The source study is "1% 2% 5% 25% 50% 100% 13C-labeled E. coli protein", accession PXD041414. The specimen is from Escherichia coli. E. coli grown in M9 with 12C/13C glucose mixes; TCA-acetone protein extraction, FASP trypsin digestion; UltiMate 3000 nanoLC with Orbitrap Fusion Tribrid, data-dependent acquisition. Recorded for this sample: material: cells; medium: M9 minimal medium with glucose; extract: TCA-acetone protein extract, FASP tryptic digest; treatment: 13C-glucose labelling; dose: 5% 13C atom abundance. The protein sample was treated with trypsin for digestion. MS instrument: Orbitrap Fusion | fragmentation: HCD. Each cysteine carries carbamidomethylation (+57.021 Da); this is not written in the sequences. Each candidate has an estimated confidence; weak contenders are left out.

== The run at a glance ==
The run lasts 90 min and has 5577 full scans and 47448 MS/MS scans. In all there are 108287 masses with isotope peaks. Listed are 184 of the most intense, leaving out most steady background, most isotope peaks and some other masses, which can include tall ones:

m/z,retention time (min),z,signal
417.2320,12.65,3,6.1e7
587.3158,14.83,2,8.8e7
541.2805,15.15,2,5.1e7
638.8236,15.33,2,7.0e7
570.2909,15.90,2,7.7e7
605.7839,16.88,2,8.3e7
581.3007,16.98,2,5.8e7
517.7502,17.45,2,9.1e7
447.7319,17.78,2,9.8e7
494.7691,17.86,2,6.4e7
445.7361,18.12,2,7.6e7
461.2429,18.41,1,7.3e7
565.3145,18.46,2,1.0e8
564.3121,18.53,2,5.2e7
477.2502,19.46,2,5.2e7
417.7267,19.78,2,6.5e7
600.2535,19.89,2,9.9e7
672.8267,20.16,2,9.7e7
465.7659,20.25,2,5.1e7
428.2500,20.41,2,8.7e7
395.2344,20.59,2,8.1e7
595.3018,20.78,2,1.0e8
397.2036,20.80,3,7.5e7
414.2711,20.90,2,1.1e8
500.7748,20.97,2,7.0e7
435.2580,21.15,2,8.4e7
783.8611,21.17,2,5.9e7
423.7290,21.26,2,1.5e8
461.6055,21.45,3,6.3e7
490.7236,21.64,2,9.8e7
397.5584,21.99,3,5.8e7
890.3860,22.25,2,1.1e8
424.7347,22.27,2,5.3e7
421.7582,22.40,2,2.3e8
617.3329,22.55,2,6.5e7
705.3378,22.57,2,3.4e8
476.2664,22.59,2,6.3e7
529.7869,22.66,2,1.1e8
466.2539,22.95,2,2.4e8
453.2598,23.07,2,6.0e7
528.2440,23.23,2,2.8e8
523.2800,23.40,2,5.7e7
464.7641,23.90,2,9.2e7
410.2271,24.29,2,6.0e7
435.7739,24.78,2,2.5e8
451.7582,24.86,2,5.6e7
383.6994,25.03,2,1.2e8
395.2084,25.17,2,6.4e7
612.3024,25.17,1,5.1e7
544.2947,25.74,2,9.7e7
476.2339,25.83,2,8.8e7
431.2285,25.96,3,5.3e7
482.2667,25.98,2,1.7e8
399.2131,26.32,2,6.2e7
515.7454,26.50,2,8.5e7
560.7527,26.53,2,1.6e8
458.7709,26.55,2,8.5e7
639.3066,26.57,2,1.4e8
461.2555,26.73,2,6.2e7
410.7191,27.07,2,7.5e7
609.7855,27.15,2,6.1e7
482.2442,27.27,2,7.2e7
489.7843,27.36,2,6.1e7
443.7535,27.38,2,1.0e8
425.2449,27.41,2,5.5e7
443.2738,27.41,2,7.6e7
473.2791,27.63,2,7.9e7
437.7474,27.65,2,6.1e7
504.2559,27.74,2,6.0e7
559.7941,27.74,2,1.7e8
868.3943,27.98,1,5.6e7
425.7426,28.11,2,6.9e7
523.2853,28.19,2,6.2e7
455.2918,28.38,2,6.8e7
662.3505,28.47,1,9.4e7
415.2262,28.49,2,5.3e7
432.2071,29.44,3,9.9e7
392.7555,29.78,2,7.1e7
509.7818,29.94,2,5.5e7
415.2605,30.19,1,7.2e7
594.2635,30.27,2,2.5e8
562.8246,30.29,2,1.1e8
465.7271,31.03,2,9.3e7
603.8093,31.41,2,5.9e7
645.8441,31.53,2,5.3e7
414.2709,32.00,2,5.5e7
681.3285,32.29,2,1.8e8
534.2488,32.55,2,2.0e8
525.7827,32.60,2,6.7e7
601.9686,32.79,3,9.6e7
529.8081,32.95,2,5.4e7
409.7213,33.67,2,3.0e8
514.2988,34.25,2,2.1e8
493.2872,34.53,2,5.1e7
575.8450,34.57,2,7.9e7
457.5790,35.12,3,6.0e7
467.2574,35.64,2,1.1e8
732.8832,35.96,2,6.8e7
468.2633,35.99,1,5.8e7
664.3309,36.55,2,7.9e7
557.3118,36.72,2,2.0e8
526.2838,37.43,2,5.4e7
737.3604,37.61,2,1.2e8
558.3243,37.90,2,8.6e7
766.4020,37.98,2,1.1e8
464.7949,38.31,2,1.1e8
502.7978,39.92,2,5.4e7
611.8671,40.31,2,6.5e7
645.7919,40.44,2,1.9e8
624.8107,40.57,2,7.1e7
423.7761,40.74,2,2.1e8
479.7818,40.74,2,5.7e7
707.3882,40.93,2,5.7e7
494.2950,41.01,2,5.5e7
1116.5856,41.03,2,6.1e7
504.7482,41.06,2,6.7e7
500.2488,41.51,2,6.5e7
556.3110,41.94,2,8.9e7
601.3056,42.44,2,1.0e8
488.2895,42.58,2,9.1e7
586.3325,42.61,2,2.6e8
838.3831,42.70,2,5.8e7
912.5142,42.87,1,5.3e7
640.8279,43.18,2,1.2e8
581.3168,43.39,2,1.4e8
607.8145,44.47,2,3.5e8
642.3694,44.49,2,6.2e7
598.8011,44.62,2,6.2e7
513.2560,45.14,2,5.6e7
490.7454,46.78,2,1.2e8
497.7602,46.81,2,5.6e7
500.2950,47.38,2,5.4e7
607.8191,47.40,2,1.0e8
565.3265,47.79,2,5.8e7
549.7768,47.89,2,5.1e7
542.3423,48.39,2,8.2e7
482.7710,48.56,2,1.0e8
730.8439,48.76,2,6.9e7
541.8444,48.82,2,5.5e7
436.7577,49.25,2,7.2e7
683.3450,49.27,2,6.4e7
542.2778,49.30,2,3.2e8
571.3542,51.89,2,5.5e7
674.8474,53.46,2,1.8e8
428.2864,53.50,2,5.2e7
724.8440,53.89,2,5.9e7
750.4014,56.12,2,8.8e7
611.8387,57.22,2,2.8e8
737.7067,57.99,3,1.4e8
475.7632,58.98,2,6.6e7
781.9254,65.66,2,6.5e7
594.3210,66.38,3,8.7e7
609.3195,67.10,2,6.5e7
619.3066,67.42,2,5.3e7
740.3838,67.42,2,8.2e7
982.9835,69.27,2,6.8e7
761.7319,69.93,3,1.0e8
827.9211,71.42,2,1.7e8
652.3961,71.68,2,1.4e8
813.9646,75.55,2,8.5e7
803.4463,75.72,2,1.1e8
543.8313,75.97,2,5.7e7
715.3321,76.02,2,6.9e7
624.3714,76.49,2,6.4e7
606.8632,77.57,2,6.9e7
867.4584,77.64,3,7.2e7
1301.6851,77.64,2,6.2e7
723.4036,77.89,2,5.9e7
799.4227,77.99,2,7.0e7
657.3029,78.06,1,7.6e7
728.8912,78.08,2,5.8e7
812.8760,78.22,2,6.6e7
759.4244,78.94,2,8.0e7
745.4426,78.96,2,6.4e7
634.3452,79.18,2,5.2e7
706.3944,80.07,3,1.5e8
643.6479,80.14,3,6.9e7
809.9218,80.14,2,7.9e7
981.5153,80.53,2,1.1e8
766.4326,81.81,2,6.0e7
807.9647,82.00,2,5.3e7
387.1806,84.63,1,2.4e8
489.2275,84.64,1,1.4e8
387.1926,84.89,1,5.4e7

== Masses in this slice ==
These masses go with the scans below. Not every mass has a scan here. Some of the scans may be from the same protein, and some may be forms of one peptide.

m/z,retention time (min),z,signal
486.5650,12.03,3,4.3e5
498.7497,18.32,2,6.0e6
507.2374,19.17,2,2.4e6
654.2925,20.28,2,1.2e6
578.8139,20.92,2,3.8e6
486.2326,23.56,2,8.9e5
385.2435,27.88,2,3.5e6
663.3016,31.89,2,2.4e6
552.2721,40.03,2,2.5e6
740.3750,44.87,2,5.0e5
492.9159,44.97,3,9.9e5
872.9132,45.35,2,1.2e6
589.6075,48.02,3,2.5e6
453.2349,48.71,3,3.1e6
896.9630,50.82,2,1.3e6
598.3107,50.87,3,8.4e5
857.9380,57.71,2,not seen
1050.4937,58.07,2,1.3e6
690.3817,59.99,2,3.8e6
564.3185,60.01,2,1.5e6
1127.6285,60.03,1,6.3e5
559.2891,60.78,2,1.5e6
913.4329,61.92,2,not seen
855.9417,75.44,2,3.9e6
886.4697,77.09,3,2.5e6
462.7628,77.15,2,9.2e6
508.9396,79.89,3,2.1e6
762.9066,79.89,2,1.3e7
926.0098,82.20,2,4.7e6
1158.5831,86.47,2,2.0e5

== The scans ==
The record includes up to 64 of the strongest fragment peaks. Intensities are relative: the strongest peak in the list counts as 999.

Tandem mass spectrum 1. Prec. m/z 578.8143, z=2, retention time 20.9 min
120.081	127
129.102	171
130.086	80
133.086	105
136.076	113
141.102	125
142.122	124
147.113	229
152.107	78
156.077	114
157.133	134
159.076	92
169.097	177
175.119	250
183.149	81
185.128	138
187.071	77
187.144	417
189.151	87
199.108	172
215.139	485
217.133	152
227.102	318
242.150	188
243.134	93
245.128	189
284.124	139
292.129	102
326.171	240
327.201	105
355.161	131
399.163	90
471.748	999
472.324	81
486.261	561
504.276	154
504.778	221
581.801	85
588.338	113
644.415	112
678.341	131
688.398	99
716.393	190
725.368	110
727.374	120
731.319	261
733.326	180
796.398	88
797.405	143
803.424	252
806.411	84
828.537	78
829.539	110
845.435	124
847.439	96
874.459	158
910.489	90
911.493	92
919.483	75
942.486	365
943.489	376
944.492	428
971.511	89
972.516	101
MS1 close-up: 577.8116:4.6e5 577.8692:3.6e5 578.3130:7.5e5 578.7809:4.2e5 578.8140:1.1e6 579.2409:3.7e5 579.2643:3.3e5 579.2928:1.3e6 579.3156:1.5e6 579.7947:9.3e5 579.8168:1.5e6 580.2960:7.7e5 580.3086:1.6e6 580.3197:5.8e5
Assignment: LTPEQAEQIK
Conf.: 99%
Other possibilities: n/a
Source protein: Oxygen-insensitive NAD(P)H nitroreductase (nfsB, P38489)
Ions assigned: y1-H2O+ at 129.10, y1-NH3+ at 130.09, y1+ at 147.11, a2+ at 187.14, b2+ at 215.14, int. PEQ at 355.16, y8++ at 471.75, y5+ at 588.34, y6+ at 716.39, y7+ at 845.44, y8+ at 942.49, y8+ isotope at 943.49, y8+ 2nd isotope at 944.49

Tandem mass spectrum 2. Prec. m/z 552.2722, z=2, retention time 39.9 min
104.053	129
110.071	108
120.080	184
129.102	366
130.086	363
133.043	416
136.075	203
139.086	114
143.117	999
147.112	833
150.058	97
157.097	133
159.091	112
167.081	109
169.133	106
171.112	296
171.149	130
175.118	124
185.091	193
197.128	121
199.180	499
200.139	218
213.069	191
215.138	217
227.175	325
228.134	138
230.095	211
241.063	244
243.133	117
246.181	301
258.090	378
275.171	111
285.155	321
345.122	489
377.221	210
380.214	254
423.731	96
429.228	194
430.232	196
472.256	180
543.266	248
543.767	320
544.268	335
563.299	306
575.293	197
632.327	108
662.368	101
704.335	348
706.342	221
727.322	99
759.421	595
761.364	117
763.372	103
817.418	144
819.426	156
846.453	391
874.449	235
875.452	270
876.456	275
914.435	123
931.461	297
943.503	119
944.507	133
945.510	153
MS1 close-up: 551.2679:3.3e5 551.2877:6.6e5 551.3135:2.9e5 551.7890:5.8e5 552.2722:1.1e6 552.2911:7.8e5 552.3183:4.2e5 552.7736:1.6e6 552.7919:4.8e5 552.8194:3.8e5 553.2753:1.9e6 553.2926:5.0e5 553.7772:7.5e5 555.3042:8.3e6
Assignment: CPSPVWMVK
Conf.: 99%
Other possibilities: n/a
Source protein: Universal stress protein E (uspE, P0AAC2)
Ions assigned: imm. M at 104.05, y1-H2O+ at 129.10, y1-NH3+ at 130.09, a1+ at 133.04, y1+ at 147.11, imm. W at 159.09, a2+ at 230.10, y2+ at 246.18, b2+ at 258.09, b3+ at 345.12, y3+ at 377.22, y6++ at 380.21, y7++ at 423.73, y8++ at 472.26, parent-H2O++ at 543.27, parent-H2O++ isotope at 543.77, parent-H2O++ 2nd isotope at 544.27, y4+ at 563.30, y5+ at 662.37, b6+ at 727.32, y6+ at 759.42, y7+ at 846.45, y8+ at 943.50, y8+ isotope at 944.51, y8+ 2nd isotope at 945.51

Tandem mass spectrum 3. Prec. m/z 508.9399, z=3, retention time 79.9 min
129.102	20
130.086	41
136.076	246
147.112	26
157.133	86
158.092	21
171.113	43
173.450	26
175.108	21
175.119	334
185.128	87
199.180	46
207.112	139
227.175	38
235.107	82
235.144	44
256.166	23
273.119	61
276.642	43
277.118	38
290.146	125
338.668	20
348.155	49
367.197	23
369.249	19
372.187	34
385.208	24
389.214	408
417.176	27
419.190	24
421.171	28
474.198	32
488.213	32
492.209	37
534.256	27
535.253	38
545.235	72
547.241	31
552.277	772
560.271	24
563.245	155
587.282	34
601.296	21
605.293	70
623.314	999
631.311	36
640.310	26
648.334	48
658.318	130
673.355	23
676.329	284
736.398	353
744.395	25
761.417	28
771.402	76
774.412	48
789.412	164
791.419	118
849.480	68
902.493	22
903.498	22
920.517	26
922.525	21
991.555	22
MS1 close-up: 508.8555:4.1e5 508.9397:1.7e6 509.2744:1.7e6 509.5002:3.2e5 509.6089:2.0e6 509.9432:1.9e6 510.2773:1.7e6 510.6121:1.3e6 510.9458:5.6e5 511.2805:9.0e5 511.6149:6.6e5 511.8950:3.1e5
Assignment: IGSFEAALLAYVDR
Conf.: 99%
Other possibilities: n/a
Source protein: ATP synthase subunit alpha (atpA, P0ABB2)
Ions assigned: imm. Y at 136.08, int. AL-CO at 157.13, y1-NH3+ at 158.09, b2+ at 171.11, y1+ at 175.12, int. AL at 185.13, int. LL-CO at 199.18, int. SF-CO at 207.11, int. LL at 227.18, int. SF at 235.11, int. AAL at 256.17, y2-NH3+ at 273.12, y4++ at 276.64, int. FE at 277.12, y2+ at 290.15, int. FEA at 348.16, int. AALL at 369.25, y3-NH3+ at 372.19, int. EAAL at 385.21, y3+ at 389.21, int. FEAA at 419.19, int. GSFE at 421.17, b5+ at 534.26, y4-NH3+ at 535.25, y4+ at 552.28, b6-H2O+ at 587.28, b6+ at 605.29, y5+ at 623.31, a7+ at 648.33, b7-H2O+ at 658.32, b7+ at 676.33, y6+ at 736.40, a8+ at 761.42, b8-H2O+ at 771.40, b8+ at 789.41, y7+ at 849.48, b9+ at 902.49, y8-NH3+ at 903.50, y8+ at 920.52, y9+ at 991.56

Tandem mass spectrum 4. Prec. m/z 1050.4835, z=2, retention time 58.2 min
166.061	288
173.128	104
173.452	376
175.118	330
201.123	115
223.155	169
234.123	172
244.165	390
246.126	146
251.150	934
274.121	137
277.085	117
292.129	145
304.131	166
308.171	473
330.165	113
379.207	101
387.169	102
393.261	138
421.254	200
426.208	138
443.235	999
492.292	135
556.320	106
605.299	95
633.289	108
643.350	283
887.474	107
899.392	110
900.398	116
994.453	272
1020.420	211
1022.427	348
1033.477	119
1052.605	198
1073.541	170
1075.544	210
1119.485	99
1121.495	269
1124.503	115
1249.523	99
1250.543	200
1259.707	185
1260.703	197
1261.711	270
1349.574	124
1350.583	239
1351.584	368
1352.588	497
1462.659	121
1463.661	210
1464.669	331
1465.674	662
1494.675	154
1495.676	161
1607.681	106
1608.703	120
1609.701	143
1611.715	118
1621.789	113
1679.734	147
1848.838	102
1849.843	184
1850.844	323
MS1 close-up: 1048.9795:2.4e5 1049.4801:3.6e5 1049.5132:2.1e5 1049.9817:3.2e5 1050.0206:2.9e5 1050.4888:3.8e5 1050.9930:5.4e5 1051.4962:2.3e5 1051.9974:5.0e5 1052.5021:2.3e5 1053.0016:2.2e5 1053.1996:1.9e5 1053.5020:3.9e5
Assignment: IHGLADCMQ[Deamidated]GEMISLPGNR
Conf.: 85%
Other possibilities: n/a
Source protein: ATP synthase subunit alpha (atpA, P0ABB2)
Ions assigned: y1+ at 175.12, a2+ at 223.16, b2+ at 251.15, b3+ at 308.17, int. HGLA at 379.21, a4+ at 393.26, b4+ at 421.25, y4-NH3+ at 426.21, y4+ at 443.24, b5+ at 492.29, y5+ at 556.32, y6+ at 643.35, y8+ at 887.47, y10+ at 1073.54

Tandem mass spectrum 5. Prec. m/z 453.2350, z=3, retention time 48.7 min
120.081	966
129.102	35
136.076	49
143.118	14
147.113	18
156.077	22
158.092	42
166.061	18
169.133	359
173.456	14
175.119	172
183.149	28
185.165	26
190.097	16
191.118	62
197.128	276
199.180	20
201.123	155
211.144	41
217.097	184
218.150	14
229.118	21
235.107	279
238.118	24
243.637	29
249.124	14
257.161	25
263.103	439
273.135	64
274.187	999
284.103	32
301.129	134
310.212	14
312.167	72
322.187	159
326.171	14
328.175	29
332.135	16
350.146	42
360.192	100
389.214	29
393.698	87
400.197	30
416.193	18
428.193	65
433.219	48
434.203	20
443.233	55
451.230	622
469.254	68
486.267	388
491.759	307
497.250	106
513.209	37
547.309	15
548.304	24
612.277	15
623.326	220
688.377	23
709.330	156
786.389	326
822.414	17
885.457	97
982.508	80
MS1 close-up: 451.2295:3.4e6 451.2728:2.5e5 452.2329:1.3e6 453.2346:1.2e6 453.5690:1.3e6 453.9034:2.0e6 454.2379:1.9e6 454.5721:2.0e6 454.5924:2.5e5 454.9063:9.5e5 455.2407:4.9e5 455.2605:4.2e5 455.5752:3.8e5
Assignment: FDIPVYHPDVR
Conf.: 99%
Other possibilities: n/a
Source protein: Dipeptidyl carboxypeptidase (dcp, P24171)
Ions assigned: imm. F at 120.08, imm. Y at 136.08, y1-NH3+ at 158.09, int. PV-CO at 169.13, y1+ at 175.12, int. IP-CO at 183.15, int. PV at 197.13, int. DI-CO at 201.12, int. IP at 211.14, int. DI at 229.12, a2+ at 235.11, y4++ at 243.64, y2-NH3+ at 257.16, b2+ at 263.10, int. YH-CO at 273.14, y2+ at 274.19, int. YH at 301.13, int. IPV at 310.21, y5++ at 312.17, int. DIP at 326.17, y8+++ at 328.18, int. HPD at 350.15, int. PVY at 360.19, y3+ at 389.21, y6++ at 393.70, int. VYH at 400.20, y7++ at 443.23, y4+ at 486.27, y8++ at 491.76, int. PVYH at 497.25, int. YHPD at 513.21, y9++ at 548.30, y5+ at 623.33, int. PVYHPD at 709.33, y6+ at 786.39, y7+ at 885.46, y8+ at 982.51

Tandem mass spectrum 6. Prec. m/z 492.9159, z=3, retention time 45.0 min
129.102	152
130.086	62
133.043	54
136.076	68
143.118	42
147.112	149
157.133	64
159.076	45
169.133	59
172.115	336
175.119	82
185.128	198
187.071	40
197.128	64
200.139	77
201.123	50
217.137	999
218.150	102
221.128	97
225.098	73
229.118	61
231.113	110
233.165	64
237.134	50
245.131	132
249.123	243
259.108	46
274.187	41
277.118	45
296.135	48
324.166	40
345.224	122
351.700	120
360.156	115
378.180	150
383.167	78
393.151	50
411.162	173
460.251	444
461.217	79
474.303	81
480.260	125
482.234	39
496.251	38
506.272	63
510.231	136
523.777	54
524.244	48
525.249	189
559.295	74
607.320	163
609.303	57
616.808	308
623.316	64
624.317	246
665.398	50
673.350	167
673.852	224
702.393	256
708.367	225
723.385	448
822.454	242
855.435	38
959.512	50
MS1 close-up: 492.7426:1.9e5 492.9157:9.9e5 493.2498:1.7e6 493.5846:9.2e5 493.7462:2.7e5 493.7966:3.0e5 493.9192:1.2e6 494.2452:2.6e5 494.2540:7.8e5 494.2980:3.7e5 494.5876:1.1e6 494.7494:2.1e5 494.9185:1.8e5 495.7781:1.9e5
Assignment: MLDASHVVVFCAK
Conf.: 99%
Other possibilities: n/a
Source protein: Oxygen-insensitive NAD(P)H nitroreductase (nfsB, P38489)
Ions assigned: y1-H2O+ at 129.10, y1-NH3+ at 130.09, imm. C(cam) at 133.04, y1+ at 147.11, int. AS at 159.08, int. DA at 187.07, y2-H2O+ at 200.14, y2-NH3+ at 201.12, a2+ at 217.14, y2+ at 218.15, int. SH at 225.10, int. LD at 229.12, int. HV at 237.13, b2+ at 245.13, int. ASH at 296.14, int. SHV at 324.17, b3+ at 360.16, y3+ at 378.18, int. DASH at 411.16, y8++ at 480.26, y9++ at 523.78, y4+ at 525.25, y10++ at 559.30, y11++ at 616.81, y5+ at 624.32, y12++ at 673.35, y12++ isotope at 673.85, y6+ at 723.39, y7+ at 822.45, y8+ at 959.51

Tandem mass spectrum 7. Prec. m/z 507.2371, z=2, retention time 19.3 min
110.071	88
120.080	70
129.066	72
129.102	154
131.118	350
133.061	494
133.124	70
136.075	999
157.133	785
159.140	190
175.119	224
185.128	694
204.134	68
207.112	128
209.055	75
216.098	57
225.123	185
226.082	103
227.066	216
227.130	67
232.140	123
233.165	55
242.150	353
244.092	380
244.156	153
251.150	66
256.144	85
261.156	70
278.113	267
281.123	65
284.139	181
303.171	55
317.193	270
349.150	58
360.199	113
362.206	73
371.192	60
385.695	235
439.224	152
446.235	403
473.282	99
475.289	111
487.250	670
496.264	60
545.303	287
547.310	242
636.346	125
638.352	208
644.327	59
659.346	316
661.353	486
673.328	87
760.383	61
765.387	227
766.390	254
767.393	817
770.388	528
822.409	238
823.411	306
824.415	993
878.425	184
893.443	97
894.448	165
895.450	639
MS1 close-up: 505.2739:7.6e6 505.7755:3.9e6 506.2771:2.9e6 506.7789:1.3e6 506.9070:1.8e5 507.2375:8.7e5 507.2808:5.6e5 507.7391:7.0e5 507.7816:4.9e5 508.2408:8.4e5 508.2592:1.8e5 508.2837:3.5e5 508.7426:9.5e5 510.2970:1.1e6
Assignment: DQPWPEGGK
Conf.: 85%
Other possibilities: n/a
Source protein: Universal stress protein E (uspE, P0AAC2)
Ions assigned: y1-H2O+ at 129.10, y2+ at 204.13, a2+ at 216.10, b2-H2O+ at 226.08, b2-NH3+ at 227.07, b2+ at 244.09, y3+ at 261.16, y7++ at 385.70, y5+ at 487.25, y6+ at 673.33, y7+ at 770.39

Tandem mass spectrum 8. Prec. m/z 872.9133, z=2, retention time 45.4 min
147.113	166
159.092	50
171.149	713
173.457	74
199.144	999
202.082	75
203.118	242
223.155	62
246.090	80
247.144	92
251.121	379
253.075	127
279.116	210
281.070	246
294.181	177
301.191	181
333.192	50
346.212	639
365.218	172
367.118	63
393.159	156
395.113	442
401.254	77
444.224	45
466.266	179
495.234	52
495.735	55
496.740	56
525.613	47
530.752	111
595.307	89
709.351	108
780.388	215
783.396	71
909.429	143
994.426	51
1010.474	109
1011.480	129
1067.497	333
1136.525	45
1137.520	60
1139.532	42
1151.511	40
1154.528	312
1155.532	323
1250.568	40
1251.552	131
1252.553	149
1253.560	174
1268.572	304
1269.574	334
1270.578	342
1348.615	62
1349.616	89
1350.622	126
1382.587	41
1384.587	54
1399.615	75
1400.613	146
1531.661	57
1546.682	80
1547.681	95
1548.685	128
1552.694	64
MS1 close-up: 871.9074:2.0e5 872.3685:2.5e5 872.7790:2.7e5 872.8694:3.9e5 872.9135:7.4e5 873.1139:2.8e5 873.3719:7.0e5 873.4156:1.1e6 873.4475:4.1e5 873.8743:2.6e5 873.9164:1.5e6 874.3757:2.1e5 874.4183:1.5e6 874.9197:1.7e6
Assignment: VVFMNSGTEANETAFK
Conf.: 99%
Other possibilities: n/a
Source protein: Acetylornithine/succinyldiaminopimelate aminotransferase (argD, Q8X4S6)
Ions assigned: y1+ at 147.11, a2+ at 171.15, b2+ at 199.14, int. NS at 202.08, int. MN at 246.09, int. VF at 247.14, int. FM-CO at 251.12, int. FM at 279.12, y2+ at 294.18, b3+ at 346.21, y3+ at 365.22, int. FMN at 393.16, y4+ at 466.27, y9-H2O++ at 496.74, y5+ at 595.31, y6+ at 709.35, y7+ at 780.39, y8+ at 909.43, y9+ at 1010.47, y9+ isotope at 1011.48, y10+ at 1067.50, y11-H2O+ at 1136.53, y11-H2O+ isotope at 1137.52, y11+ at 1154.53, y11+ isotope at 1155.53, y12-H2O+ at 1250.57, y12-NH3+ at 1251.55, y12-NH3+ isotope at 1252.55, y12-NH3+ 2nd isotope at 1253.56, y12+ at 1268.57, y12+ isotope at 1269.57, y12+ 2nd isotope at 1270.58, y13-NH3+ at 1382.59, y13+ at 1399.62, y14+ at 1546.68, y14+ isotope at 1547.68, y14+ 2nd isotope at 1548.69

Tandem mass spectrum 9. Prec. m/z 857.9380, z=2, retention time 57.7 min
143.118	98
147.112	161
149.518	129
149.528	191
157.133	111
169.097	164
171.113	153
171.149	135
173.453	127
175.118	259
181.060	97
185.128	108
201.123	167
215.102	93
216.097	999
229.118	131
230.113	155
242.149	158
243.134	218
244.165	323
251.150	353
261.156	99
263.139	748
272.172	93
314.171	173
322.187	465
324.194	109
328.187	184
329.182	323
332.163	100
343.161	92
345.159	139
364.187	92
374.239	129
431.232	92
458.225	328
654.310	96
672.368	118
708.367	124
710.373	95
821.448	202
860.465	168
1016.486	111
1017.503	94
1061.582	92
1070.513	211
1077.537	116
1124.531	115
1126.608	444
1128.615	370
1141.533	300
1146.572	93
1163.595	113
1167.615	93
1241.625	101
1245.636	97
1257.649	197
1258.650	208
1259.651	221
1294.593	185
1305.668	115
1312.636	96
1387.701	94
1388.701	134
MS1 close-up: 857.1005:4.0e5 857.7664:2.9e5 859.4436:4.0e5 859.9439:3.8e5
Assignment: SQIEMPIDDNVVLNK
Conf.: 99%
Other possibilities: n/a
Source protein: Putative transport protein YbjL (ybjL, P60871)
Ions assigned: y1+ at 147.11, b2+ at 216.10, y2+ at 261.16, b3+ at 329.18, y3+ at 374.24, b4+ at 458.23, int. PIDDNV at 654.31, y10+ at 1126.61, y11+ at 1257.65, y11+ isotope at 1258.65, y11+ 2nd isotope at 1259.65

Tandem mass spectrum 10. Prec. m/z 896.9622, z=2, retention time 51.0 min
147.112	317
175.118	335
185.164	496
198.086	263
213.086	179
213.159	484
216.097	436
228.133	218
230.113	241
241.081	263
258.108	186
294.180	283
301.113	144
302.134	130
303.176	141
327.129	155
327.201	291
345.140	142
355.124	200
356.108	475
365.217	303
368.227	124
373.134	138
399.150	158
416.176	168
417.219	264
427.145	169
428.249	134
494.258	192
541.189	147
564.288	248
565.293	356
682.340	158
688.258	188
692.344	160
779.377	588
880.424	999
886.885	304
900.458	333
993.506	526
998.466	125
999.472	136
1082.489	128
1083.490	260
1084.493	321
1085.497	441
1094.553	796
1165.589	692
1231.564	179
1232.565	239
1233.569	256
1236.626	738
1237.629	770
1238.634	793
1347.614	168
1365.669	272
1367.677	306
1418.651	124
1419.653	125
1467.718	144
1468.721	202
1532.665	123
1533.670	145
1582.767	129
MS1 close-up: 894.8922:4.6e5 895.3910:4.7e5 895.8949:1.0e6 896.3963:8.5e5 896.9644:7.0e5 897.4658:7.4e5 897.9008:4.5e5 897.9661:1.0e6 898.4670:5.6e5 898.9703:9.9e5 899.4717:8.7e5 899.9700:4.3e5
Assignment: VLNTEAATLTSQFNQR
Conf.: 99%
Other possibilities: n/a
Source protein: Dipeptidyl carboxypeptidase (dcp, P24171)
Ions assigned: y1+ at 175.12, a2+ at 185.16, b2+ at 213.16, int. TEA at 302.13, y2+ at 303.18, int. NTE-H2O at 327.13, b3+ at 327.20, int. NTE at 345.14, int. NTEA at 416.18, y3+ at 417.22, b4+ at 428.25, y4+ at 564.29, b7-NH3+ at 682.34, y5+ at 692.34, y6+ at 779.38, y7+ at 880.42, y8+ at 993.51, y9+ at 1094.55, y10+ at 1165.59, y11+ at 1236.63, y11+ isotope at 1237.63, y11+ 2nd isotope at 1238.63, y12+ at 1365.67

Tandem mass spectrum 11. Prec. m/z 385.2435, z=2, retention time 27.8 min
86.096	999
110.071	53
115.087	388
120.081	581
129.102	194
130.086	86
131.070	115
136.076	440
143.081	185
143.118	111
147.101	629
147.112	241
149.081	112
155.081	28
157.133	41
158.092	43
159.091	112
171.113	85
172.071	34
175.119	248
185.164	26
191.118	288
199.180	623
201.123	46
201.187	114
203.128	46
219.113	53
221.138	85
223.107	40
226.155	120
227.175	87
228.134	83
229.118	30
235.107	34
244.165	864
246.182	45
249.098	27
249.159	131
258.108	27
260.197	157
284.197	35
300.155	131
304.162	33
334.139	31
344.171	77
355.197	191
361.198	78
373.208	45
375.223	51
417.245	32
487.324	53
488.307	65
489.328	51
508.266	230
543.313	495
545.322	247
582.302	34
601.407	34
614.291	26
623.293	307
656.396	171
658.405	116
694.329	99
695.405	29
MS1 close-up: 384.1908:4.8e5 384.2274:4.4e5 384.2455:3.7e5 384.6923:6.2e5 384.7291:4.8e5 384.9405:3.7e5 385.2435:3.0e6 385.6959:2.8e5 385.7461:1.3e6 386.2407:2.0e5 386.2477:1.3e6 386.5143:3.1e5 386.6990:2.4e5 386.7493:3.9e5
Assignment: LLGIEPK
Conf.: 99%
Other possibilities: n/a
Source protein: Uncharacterized protein YpfJ (ypfJ, P64431)
Ions assigned: imm. L/I at 86.10, y1-H2O+ at 129.10, y1-NH3+ at 130.09, y1+ at 147.11, a2+ at 199.18, y2-H2O+ at 226.16, b2+ at 227.18, y2+ at 244.17, b3+ at 284.20, int. GIE at 300.16, y3-H2O+ at 355.20, y3+ at 373.21, y5+ at 543.31, y6+ at 656.40

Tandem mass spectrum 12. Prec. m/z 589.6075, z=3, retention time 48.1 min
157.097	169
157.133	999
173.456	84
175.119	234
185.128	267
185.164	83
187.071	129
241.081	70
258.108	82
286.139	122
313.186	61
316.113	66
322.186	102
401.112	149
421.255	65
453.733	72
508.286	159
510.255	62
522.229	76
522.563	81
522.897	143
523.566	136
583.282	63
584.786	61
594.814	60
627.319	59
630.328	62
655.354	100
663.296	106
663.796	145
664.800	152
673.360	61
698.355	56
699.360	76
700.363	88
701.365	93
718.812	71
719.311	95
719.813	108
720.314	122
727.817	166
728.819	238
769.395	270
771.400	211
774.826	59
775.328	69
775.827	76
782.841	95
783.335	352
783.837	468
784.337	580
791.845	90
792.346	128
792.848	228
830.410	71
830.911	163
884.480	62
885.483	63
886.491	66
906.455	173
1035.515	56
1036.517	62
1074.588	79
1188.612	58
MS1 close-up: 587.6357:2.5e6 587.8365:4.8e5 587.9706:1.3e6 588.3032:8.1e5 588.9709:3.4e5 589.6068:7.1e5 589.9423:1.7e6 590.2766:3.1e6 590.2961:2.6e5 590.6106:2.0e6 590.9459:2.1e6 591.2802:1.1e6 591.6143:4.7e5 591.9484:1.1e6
Assignment: ALQECMQHNFSVFR
Conf.: 99%
Other possibilities: n/a
Source protein: Succinate dehydrogenase flavoprotein subunit (sdhA, P0AC43)
Ions assigned: a2+ at 157.13, y1+ at 175.12, b2+ at 185.13, b3+ at 313.19, y2+ at 322.19, y3+ at 421.26, y7++ at 453.73, y4+ at 508.29, y9++ at 583.28, y5+ at 655.35, y10++ at 663.30, y10++ isotope at 663.80, y11-H2O++ at 718.81, y11-H2O++ isotope at 719.31, y11-H2O++ 2nd isotope at 719.81, y11-H2O++ 3rd isotope at 720.31, y11++ at 727.82, y6+ at 769.40, y12-H2O++ at 782.84, y12-NH3++ at 783.34, y12-NH3++ isotope at 783.84, y12-NH3++ 2nd isotope at 784.34, y12++ at 791.85, y12++ isotope at 792.35, y12++ 2nd isotope at 792.85, y7+ at 906.46

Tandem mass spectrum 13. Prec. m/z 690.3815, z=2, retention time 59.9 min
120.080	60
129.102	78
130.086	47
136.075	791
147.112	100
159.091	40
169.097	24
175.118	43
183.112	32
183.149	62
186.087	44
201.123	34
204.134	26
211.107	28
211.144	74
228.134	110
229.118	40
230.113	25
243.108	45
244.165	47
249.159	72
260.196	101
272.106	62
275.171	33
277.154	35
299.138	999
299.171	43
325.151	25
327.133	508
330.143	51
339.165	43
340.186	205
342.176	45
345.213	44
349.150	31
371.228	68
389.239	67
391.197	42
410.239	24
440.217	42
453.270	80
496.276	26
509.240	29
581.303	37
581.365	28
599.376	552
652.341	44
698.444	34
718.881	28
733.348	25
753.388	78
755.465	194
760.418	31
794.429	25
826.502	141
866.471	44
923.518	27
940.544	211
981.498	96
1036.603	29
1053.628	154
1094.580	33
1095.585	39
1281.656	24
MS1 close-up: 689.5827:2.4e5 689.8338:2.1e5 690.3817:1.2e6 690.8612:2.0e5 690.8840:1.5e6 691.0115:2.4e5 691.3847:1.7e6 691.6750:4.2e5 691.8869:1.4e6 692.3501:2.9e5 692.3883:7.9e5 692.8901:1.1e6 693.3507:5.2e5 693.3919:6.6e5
Assignment: YYLNAGVPIEIK
Conf.: 99%
Other possibilities: n/a
Source protein: Universal stress protein E (uspE, P0AAC2)
Ions assigned: y1-H2O+ at 129.10, y1-NH3+ at 130.09, imm. Y at 136.08, y1+ at 147.11, int. PI-CO at 183.15, int. NA at 186.09, int. PI at 211.14, int. LN at 228.13, int. NAG at 243.11, int. YL-CO at 249.16, y2+ at 260.20, int. YL at 277.15, a2+ at 299.14, int. LNA at 299.17, b2+ at 327.13, int. PIE at 340.19, int. NAGV at 342.18, y3-H2O+ at 371.23, y3+ at 389.24, int. YLN at 391.20, b3+ at 440.22, int. PIEI at 453.27, y5-H2O+ at 581.37, y5+ at 599.38, y6+ at 698.44, y7+ at 755.47, y8+ at 826.50, y9-NH3+ at 923.52, y9+ at 940.54, y10-NH3+ at 1036.60, y10+ at 1053.63

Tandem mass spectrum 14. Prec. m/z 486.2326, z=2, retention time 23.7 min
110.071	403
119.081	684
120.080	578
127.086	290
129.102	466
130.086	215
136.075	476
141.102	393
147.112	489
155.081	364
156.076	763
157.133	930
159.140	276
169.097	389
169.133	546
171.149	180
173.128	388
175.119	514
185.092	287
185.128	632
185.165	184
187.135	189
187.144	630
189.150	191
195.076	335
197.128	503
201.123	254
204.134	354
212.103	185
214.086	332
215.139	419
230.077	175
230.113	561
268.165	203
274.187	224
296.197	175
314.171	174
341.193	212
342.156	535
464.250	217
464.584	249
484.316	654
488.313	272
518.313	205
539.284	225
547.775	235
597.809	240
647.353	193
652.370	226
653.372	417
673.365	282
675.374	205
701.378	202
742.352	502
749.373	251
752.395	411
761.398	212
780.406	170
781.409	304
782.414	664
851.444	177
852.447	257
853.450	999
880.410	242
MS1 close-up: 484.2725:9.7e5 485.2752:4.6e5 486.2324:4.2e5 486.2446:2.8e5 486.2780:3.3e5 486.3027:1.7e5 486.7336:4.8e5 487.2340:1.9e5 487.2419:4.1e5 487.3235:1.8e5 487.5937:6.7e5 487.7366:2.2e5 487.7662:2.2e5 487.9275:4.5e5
Assignment: TQGETLWH
Conf.: 25%
Other possibilities: n/a
Source protein: Acetylornithine/succinyldiaminopimelate aminotransferase (argD, Q8X4S6), if the peptide is right
Ions assigned: imm. H at 110.07, y1+ at 156.08, b2-H2O+ at 212.10, b2+ at 230.11, y2+ at 342.16, y6+ at 742.35

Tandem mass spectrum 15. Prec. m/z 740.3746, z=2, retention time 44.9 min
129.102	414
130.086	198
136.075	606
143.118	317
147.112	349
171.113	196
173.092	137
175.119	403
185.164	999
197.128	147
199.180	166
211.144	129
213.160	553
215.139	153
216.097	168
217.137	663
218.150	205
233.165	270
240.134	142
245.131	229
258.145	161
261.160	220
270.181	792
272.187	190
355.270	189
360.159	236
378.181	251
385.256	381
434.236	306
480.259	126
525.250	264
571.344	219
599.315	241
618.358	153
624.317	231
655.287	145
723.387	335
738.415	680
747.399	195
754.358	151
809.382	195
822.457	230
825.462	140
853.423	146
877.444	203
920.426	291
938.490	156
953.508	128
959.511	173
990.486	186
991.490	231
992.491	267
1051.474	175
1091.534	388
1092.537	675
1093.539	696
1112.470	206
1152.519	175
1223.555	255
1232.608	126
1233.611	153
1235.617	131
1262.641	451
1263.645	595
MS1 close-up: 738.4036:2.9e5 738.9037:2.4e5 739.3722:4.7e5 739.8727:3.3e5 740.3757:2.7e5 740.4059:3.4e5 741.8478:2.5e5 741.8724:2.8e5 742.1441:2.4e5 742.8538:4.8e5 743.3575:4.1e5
Assignment: MLDASHVVVFCAK selected as M+3
Conf.: 99%
Other possibilities: n/a
Source protein: Oxygen-insensitive NAD(P)H nitroreductase (nfsB, P38489)
Ions assigned: y1-H2O+ at 129.10, y1-NH3+ at 130.09, y1+ at 147.11, a2+ at 217.14, y2+ at 218.15, b2+ at 245.13, b3+ at 360.16, y3+ at 378.18, y8++ at 480.26, y4+ at 525.25, y5+ at 624.32, b6+ at 655.29, y6+ at 723.39, b7+ at 754.36, y7+ at 822.46, b8+ at 853.42, y8+ at 959.51, y11+ at 1232.61, y11+ isotope at 1233.61

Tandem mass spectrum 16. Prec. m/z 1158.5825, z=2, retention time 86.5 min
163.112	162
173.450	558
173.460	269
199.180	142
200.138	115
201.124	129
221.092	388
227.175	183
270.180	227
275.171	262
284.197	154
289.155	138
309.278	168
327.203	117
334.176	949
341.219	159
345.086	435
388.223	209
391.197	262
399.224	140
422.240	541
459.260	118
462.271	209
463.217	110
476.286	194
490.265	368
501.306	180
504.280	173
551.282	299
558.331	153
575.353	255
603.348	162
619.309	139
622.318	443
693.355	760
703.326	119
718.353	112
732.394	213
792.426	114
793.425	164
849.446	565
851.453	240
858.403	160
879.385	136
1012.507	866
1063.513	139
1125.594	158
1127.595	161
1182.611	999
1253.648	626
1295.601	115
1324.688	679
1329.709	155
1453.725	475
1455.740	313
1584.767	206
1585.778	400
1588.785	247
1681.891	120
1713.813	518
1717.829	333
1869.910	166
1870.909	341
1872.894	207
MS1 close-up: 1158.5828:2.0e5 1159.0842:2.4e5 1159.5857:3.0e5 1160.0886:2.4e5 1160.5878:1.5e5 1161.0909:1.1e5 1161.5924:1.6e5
Assignment: YGILGVEMEAAGIYGVAAEFGAK
Conf.: 99%
Other possibilities: n/a
Source protein: Purine nucleoside phosphorylase DeoD-type (deoD, P0ABP9)
Ions assigned: int. IL-CO at 199.18, y2-H2O+ at 200.14, y2-NH3+ at 201.12, b2+ at 221.09, int. IL at 227.18, int. LGV at 270.18, y3+ at 275.17, int. GIL at 284.20, b3+ at 334.18, int. GILG at 341.22, int. GIYG at 391.20, int. LGVE at 399.22, y4+ at 422.24, a5+ at 476.29, b5+ at 504.28, y5+ at 551.28, a6+ at 575.35, b6+ at 603.35, y6+ at 622.32, y7+ at 693.36, b7+ at 732.39, y8+ at 792.43, y9+ at 849.45, y10+ at 1012.51, b10+ at 1063.51, y11+ at 1125.59, y12+ at 1182.61, y13+ at 1253.65, y14+ at 1324.69, y15+ at 1453.73, y16+ at 1584.77, y17+ at 1713.81, y19+ at 1869.91, y19+ isotope at 1870.91

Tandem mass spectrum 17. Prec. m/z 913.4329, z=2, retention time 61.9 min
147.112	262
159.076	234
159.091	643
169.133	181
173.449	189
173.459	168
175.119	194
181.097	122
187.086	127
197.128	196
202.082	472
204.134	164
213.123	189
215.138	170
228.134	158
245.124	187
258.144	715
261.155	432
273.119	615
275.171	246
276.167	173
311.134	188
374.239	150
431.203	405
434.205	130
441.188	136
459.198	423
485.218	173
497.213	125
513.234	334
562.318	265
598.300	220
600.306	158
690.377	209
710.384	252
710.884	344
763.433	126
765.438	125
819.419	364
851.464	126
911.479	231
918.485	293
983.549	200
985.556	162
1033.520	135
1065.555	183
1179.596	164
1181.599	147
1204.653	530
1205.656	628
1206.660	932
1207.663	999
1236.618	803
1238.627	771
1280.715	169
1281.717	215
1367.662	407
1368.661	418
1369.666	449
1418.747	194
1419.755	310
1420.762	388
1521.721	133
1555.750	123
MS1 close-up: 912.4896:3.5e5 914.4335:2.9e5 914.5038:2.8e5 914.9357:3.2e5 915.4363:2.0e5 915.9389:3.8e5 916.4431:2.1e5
Assignment: SGGAWMGNFVEQSTLNK
Conf.: 99%
Other possibilities: n/a
Source protein: Dipeptidyl carboxypeptidase (dcp, P24171)
Ions assigned: y1+ at 147.11, imm. W at 159.09, b3+ at 202.08, a4+ at 245.12, y2+ at 261.16, b4+ at 273.12, y3+ at 374.24, a5+ at 431.20, b5-H2O+ at 441.19, b5+ at 459.20, y5+ at 562.32, y6+ at 690.38, y7+ at 819.42, y8+ at 918.49, y9+ at 1065.56, y10+ at 1179.60, y11+ at 1236.62, y12+ at 1367.66, y12+ isotope at 1368.66, y12+ 2nd isotope at 1369.67

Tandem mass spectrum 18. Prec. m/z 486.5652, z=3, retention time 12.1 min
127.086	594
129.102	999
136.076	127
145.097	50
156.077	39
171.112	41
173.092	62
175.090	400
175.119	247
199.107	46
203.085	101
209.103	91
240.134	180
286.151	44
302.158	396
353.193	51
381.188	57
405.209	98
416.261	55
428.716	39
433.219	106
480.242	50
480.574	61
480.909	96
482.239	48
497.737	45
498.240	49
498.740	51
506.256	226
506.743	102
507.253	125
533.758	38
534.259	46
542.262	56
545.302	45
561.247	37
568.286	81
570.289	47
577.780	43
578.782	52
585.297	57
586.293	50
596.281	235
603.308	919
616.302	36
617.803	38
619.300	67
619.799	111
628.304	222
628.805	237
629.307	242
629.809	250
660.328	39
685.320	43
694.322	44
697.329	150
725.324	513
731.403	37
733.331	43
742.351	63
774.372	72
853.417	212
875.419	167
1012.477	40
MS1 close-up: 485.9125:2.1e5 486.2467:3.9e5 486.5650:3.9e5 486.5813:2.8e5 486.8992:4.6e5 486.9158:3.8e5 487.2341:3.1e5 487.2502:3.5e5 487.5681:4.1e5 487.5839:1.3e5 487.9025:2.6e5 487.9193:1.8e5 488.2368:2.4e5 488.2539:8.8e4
Assignment: AMTAAHTNDELQR
Conf.: 99%
Other possibilities: n/a
Source protein: Dipeptidyl carboxypeptidase (dcp, P24171)
Ions assigned: a2+ at 175.09, y1+ at 175.12, b2+ at 203.09, y2-NH3+ at 286.15, int. TAAH at 381.19, y3+ at 416.26, y8-H2O++ at 497.74, y8-H2O++ isotope at 498.24, y8-H2O++ 2nd isotope at 498.74, y8++ at 506.74, y9++ at 542.26, y4+ at 545.30, y10++ at 577.78, y11-H2O++ at 619.30, y11++ at 628.30, y11++ isotope at 628.81, y11++ 2nd isotope at 629.31, y11++ 3rd isotope at 629.81, y5+ at 660.33, y6+ at 774.37, y7+ at 875.42, y8+ at 1012.48

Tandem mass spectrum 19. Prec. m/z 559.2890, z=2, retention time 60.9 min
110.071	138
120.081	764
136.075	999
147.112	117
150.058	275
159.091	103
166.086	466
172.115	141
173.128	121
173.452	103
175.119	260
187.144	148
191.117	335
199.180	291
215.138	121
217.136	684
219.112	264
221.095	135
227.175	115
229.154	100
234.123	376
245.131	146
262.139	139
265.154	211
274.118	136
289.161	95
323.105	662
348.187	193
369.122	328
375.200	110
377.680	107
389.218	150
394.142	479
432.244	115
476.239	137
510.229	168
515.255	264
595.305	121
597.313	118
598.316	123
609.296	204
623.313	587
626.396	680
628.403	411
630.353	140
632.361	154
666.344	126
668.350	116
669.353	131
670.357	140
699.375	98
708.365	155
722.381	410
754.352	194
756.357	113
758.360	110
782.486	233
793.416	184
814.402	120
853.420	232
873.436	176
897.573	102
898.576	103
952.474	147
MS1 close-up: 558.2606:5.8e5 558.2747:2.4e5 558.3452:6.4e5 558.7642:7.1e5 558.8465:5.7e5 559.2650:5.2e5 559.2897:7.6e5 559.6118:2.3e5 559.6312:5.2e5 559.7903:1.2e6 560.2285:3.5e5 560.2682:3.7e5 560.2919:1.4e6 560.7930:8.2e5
Relative to scan 6, this peptide measures about 359.16 Da lighter. The peaks in common include scan 6's b2+. Moved by the same mass: that scan's y4+ to 166.09 (y1+ here), y5+ to 265.15 (y2+ here).
Assignment: MLDASHVVVF
Conf.: 50%
Other possibilities: n/a
Source protein: Oxygen-insensitive NAD(P)H nitroreductase (nfsB, P38489), if the peptide is right
Ions assigned: imm. H at 110.07, imm. F at 120.08, y1+ at 166.09, a2+ at 217.14, b2+ at 245.13, y2+ at 265.15, b7++ at 377.68, b7+ at 754.35, b8+ at 853.42, y8+ at 873.44

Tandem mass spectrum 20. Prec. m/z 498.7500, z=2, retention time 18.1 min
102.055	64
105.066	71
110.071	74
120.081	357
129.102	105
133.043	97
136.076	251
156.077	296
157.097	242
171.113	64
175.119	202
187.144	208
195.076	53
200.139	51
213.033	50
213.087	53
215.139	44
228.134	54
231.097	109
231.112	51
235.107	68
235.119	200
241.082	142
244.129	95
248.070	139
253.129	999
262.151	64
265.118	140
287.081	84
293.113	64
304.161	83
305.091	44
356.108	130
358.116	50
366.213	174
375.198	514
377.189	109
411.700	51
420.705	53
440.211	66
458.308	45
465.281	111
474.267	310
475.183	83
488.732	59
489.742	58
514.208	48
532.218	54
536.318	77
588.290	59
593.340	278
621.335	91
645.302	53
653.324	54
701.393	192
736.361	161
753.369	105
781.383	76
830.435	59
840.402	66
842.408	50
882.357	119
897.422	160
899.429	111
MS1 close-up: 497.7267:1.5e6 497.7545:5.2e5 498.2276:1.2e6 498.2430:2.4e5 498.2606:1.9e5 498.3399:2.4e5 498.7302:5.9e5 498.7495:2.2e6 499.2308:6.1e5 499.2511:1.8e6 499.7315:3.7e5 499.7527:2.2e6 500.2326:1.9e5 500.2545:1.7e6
Assignment: VGSCGAVLPH
Conf.: 99%
Other possibilities: n/a
Source protein: Purine nucleoside phosphorylase DeoD-type (deoD, P0ABP9)
Ions assigned: imm. H at 110.07, a2+ at 129.10, imm. C(cam) at 133.04, y1+ at 156.08, b2+ at 157.10, int. GAV at 228.13, y2-H2O+ at 235.12, b3+ at 244.13, y2+ at 253.13, int. GSC-H2O at 287.08, int. GSC at 305.09, y3+ at 366.21, y7++ at 377.19, y8-H2O++ at 411.70, y8++ at 420.71, y9-H2O++ at 440.21, y4+ at 465.28, parent-H2O++ at 489.74, b6-H2O+ at 514.21, b6+ at 532.22, y5+ at 536.32, y6+ at 593.34, y7+ at 753.37, y8+ at 840.40, y9+ at 897.42

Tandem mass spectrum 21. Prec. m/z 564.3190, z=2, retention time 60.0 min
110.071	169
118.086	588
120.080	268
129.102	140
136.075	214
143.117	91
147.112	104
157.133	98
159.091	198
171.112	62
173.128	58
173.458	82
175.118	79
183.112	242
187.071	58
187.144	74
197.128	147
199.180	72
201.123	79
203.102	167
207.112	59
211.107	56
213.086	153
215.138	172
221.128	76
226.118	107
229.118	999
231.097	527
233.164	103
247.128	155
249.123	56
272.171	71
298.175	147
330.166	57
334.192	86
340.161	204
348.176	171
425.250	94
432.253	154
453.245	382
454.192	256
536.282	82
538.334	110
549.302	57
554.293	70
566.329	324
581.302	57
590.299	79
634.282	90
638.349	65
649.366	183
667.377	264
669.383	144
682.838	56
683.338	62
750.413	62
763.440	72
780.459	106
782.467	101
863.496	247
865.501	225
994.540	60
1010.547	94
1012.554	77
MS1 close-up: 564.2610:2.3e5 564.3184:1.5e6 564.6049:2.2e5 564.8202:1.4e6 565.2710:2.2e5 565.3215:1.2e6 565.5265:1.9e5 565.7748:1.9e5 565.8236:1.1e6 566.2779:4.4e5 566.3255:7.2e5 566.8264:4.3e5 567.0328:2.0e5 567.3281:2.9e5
Assignment: LPQNITLTEV
Conf.: 99%
Other possibilities: n/a
Source protein: Oxygen-insensitive NAD(P)H nitroreductase (nfsB, P38489)
Ions assigned: y1+ at 118.09, y2-H2O+ at 229.12, y2+ at 247.13, y3-H2O+ at 330.17, int. PQN at 340.16, y3+ at 348.18, a4+ at 425.25, b4+ at 453.25, a5+ at 538.33, b5-NH3+ at 549.30, int. PQNIT at 554.29, b5+ at 566.33, b6-H2O+ at 649.37, b6+ at 667.38, b7-NH3+ at 763.44, b7+ at 780.46, b8-H2O+ at 863.50, b9+ at 1010.55

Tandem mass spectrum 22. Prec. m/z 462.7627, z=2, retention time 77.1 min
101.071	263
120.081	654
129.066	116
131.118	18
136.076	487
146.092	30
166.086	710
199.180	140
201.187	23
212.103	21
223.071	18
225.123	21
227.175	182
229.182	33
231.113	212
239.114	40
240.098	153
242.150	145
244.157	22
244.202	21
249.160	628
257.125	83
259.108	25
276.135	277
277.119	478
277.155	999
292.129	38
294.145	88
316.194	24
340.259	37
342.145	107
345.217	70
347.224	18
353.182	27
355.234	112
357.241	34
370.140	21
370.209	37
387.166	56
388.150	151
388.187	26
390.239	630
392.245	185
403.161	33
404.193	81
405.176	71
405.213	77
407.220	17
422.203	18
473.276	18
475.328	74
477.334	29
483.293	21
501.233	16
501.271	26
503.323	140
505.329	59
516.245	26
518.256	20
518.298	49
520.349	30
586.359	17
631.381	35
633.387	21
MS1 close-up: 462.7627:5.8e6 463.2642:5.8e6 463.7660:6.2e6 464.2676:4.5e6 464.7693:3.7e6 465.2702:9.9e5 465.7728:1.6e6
Assignment: IYLLQM[Oxidation]K
Conf.: 75%
Other possibilities: n/a
Source protein: Transcriptional regulatory protein BtsR (btsR, P0DUE6), if the peptide is right
Ions assigned: imm. Q at 101.07, imm. Y at 136.08, int. LL-CO at 199.18, int. LL at 227.18, int. LQ at 242.15, a2+ at 249.16, y2-NH3+ at 277.12, b2+ at 277.16, y2+ at 294.15, int. LLQ at 355.23, b3+ at 390.24, y3-H2O+ at 404.19, y3-NH3+ at 405.18, y3+ at 422.20, a4+ at 475.33, b4+ at 503.32, int. YLLQ at 518.30, b5+ at 631.38

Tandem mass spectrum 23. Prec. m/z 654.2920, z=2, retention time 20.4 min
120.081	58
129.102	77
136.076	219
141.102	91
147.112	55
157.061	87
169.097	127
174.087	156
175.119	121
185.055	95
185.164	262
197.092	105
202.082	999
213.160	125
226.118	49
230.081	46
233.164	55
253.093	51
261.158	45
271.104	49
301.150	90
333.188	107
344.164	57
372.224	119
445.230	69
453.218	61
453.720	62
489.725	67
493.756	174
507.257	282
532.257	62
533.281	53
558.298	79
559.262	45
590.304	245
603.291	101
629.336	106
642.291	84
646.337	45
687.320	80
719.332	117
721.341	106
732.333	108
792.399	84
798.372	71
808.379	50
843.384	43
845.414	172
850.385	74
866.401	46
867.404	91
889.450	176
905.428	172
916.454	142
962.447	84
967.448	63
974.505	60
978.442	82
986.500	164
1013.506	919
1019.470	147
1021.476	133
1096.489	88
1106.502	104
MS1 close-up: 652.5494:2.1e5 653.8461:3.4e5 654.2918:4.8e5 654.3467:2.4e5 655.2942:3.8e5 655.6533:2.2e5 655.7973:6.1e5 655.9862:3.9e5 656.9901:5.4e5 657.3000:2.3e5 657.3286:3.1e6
Assignment: NSSGGPSMGGPGFR
Conf.: 99%
Other possibilities: n/a
Source protein: Uncharacterized protein YpfJ (ypfJ, P64431)
Ions assigned: imm. F at 120.08, a2+ at 174.09, y1+ at 175.12, b2-NH3+ at 185.06, b2+ at 202.08, b3-H2O+ at 271.10, y9++ at 453.22, y9++ isotope at 453.72, y5+ at 533.28, y6+ at 590.30, y7+ at 721.34, y8+ at 808.38, y9+ at 905.43, y10+ at 962.45, y11+ at 1019.47, y12+ at 1106.50

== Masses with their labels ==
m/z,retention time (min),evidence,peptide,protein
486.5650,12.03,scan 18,AMTAAHTNDELQR,dcp
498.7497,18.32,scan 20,VGSCGAVLPH,deoD
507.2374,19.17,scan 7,DQPWPEGGK,uspE
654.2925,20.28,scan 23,NSSGGPSMGGPGFR,ypfJ
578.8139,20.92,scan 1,LTPEQAEQIK,nfsB
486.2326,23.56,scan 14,TQGETLWH (only a guess),"argD, if the peptide is right"
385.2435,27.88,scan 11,LLGIEPK,ypfJ
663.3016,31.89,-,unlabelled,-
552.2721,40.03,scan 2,CPSPVWMVK,uspE
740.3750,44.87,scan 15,MLDASHVVVFCAK selected as M+3,nfsB
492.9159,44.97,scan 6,MLDASHVVVFCAK,nfsB
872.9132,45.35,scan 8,VVFMNSGTEANETAFK,argD
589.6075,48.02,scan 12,ALQECMQHNFSVFR,sdhA
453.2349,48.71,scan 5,FDIPVYHPDVR,dcp
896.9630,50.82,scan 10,VLNTEAATLTSQFNQR,dcp
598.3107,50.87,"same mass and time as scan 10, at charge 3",VLNTEAATLTSQFNQR,dcp
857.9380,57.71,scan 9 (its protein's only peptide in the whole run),SQIEMPIDDNVVLNK,ybjL (rests on one peptide)
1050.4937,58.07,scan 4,IHGLADCMQ[Deamidated]GEMISLPGNR,atpA
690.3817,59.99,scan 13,YYLNAGVPIEIK,uspE
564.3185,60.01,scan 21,LPQNITLTEV,nfsB
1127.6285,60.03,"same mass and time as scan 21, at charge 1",LPQNITLTEV,nfsB
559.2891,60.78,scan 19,MLDASHVVVF (uncertain),"nfsB, if the peptide is right"
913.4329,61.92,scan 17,SGGAWMGNFVEQSTLNK,dcp
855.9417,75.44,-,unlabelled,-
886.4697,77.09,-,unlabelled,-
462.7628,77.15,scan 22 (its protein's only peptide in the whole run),IYLLQM[Oxidation]K (uncertain),"btsR, if the peptide is right (rests on one peptide)"
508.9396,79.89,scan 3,IGSFEAALLAYVDR,atpA
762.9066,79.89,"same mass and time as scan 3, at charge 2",IGSFEAALLAYVDR,atpA
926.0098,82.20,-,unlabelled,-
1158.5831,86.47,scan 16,YGILGVEMEAAGIYGVAAEFGAK,deoD

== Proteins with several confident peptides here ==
- Scans 1, 6, 15 and 21: 3 peptides of Oxygen-insensitive NAD(P)H nitroreductase (nfsB, P38489). These scans cover residues 22-31, 75-87 and 208-217 of its 217 residues. Scan 19 may belong here too.
- Scans 2, 7 and 13: 3 peptides of Universal stress protein E (uspE, P0AAC2). These scans cover residues 78-89 and 138-155 of its 316 residues.
- Scans 3 and 4: 2 peptides of ATP synthase subunit alpha (atpA, P0ABB2). These scans cover residues 41-59 and 464-477 of its 513 residues.
- Scans 5, 10, 17 and 18: 4 peptides of Dipeptidyl carboxypeptidase (dcp, P24171). These scans cover residues 78-90, 160-175, 386-396 and 422-438 of its 681 residues.
- Scans 11 and 23: 2 peptides of Uncharacterized protein YpfJ (ypfJ, P64431). These scans cover residues 17-30 and 176-182 of its 287 residues.
- Scans 16 and 20: 2 peptides of Purine nucleoside phosphorylase DeoD-type (deoD, P0ABP9). These scans cover residues 89-98 and 174-196 of its 239 residues.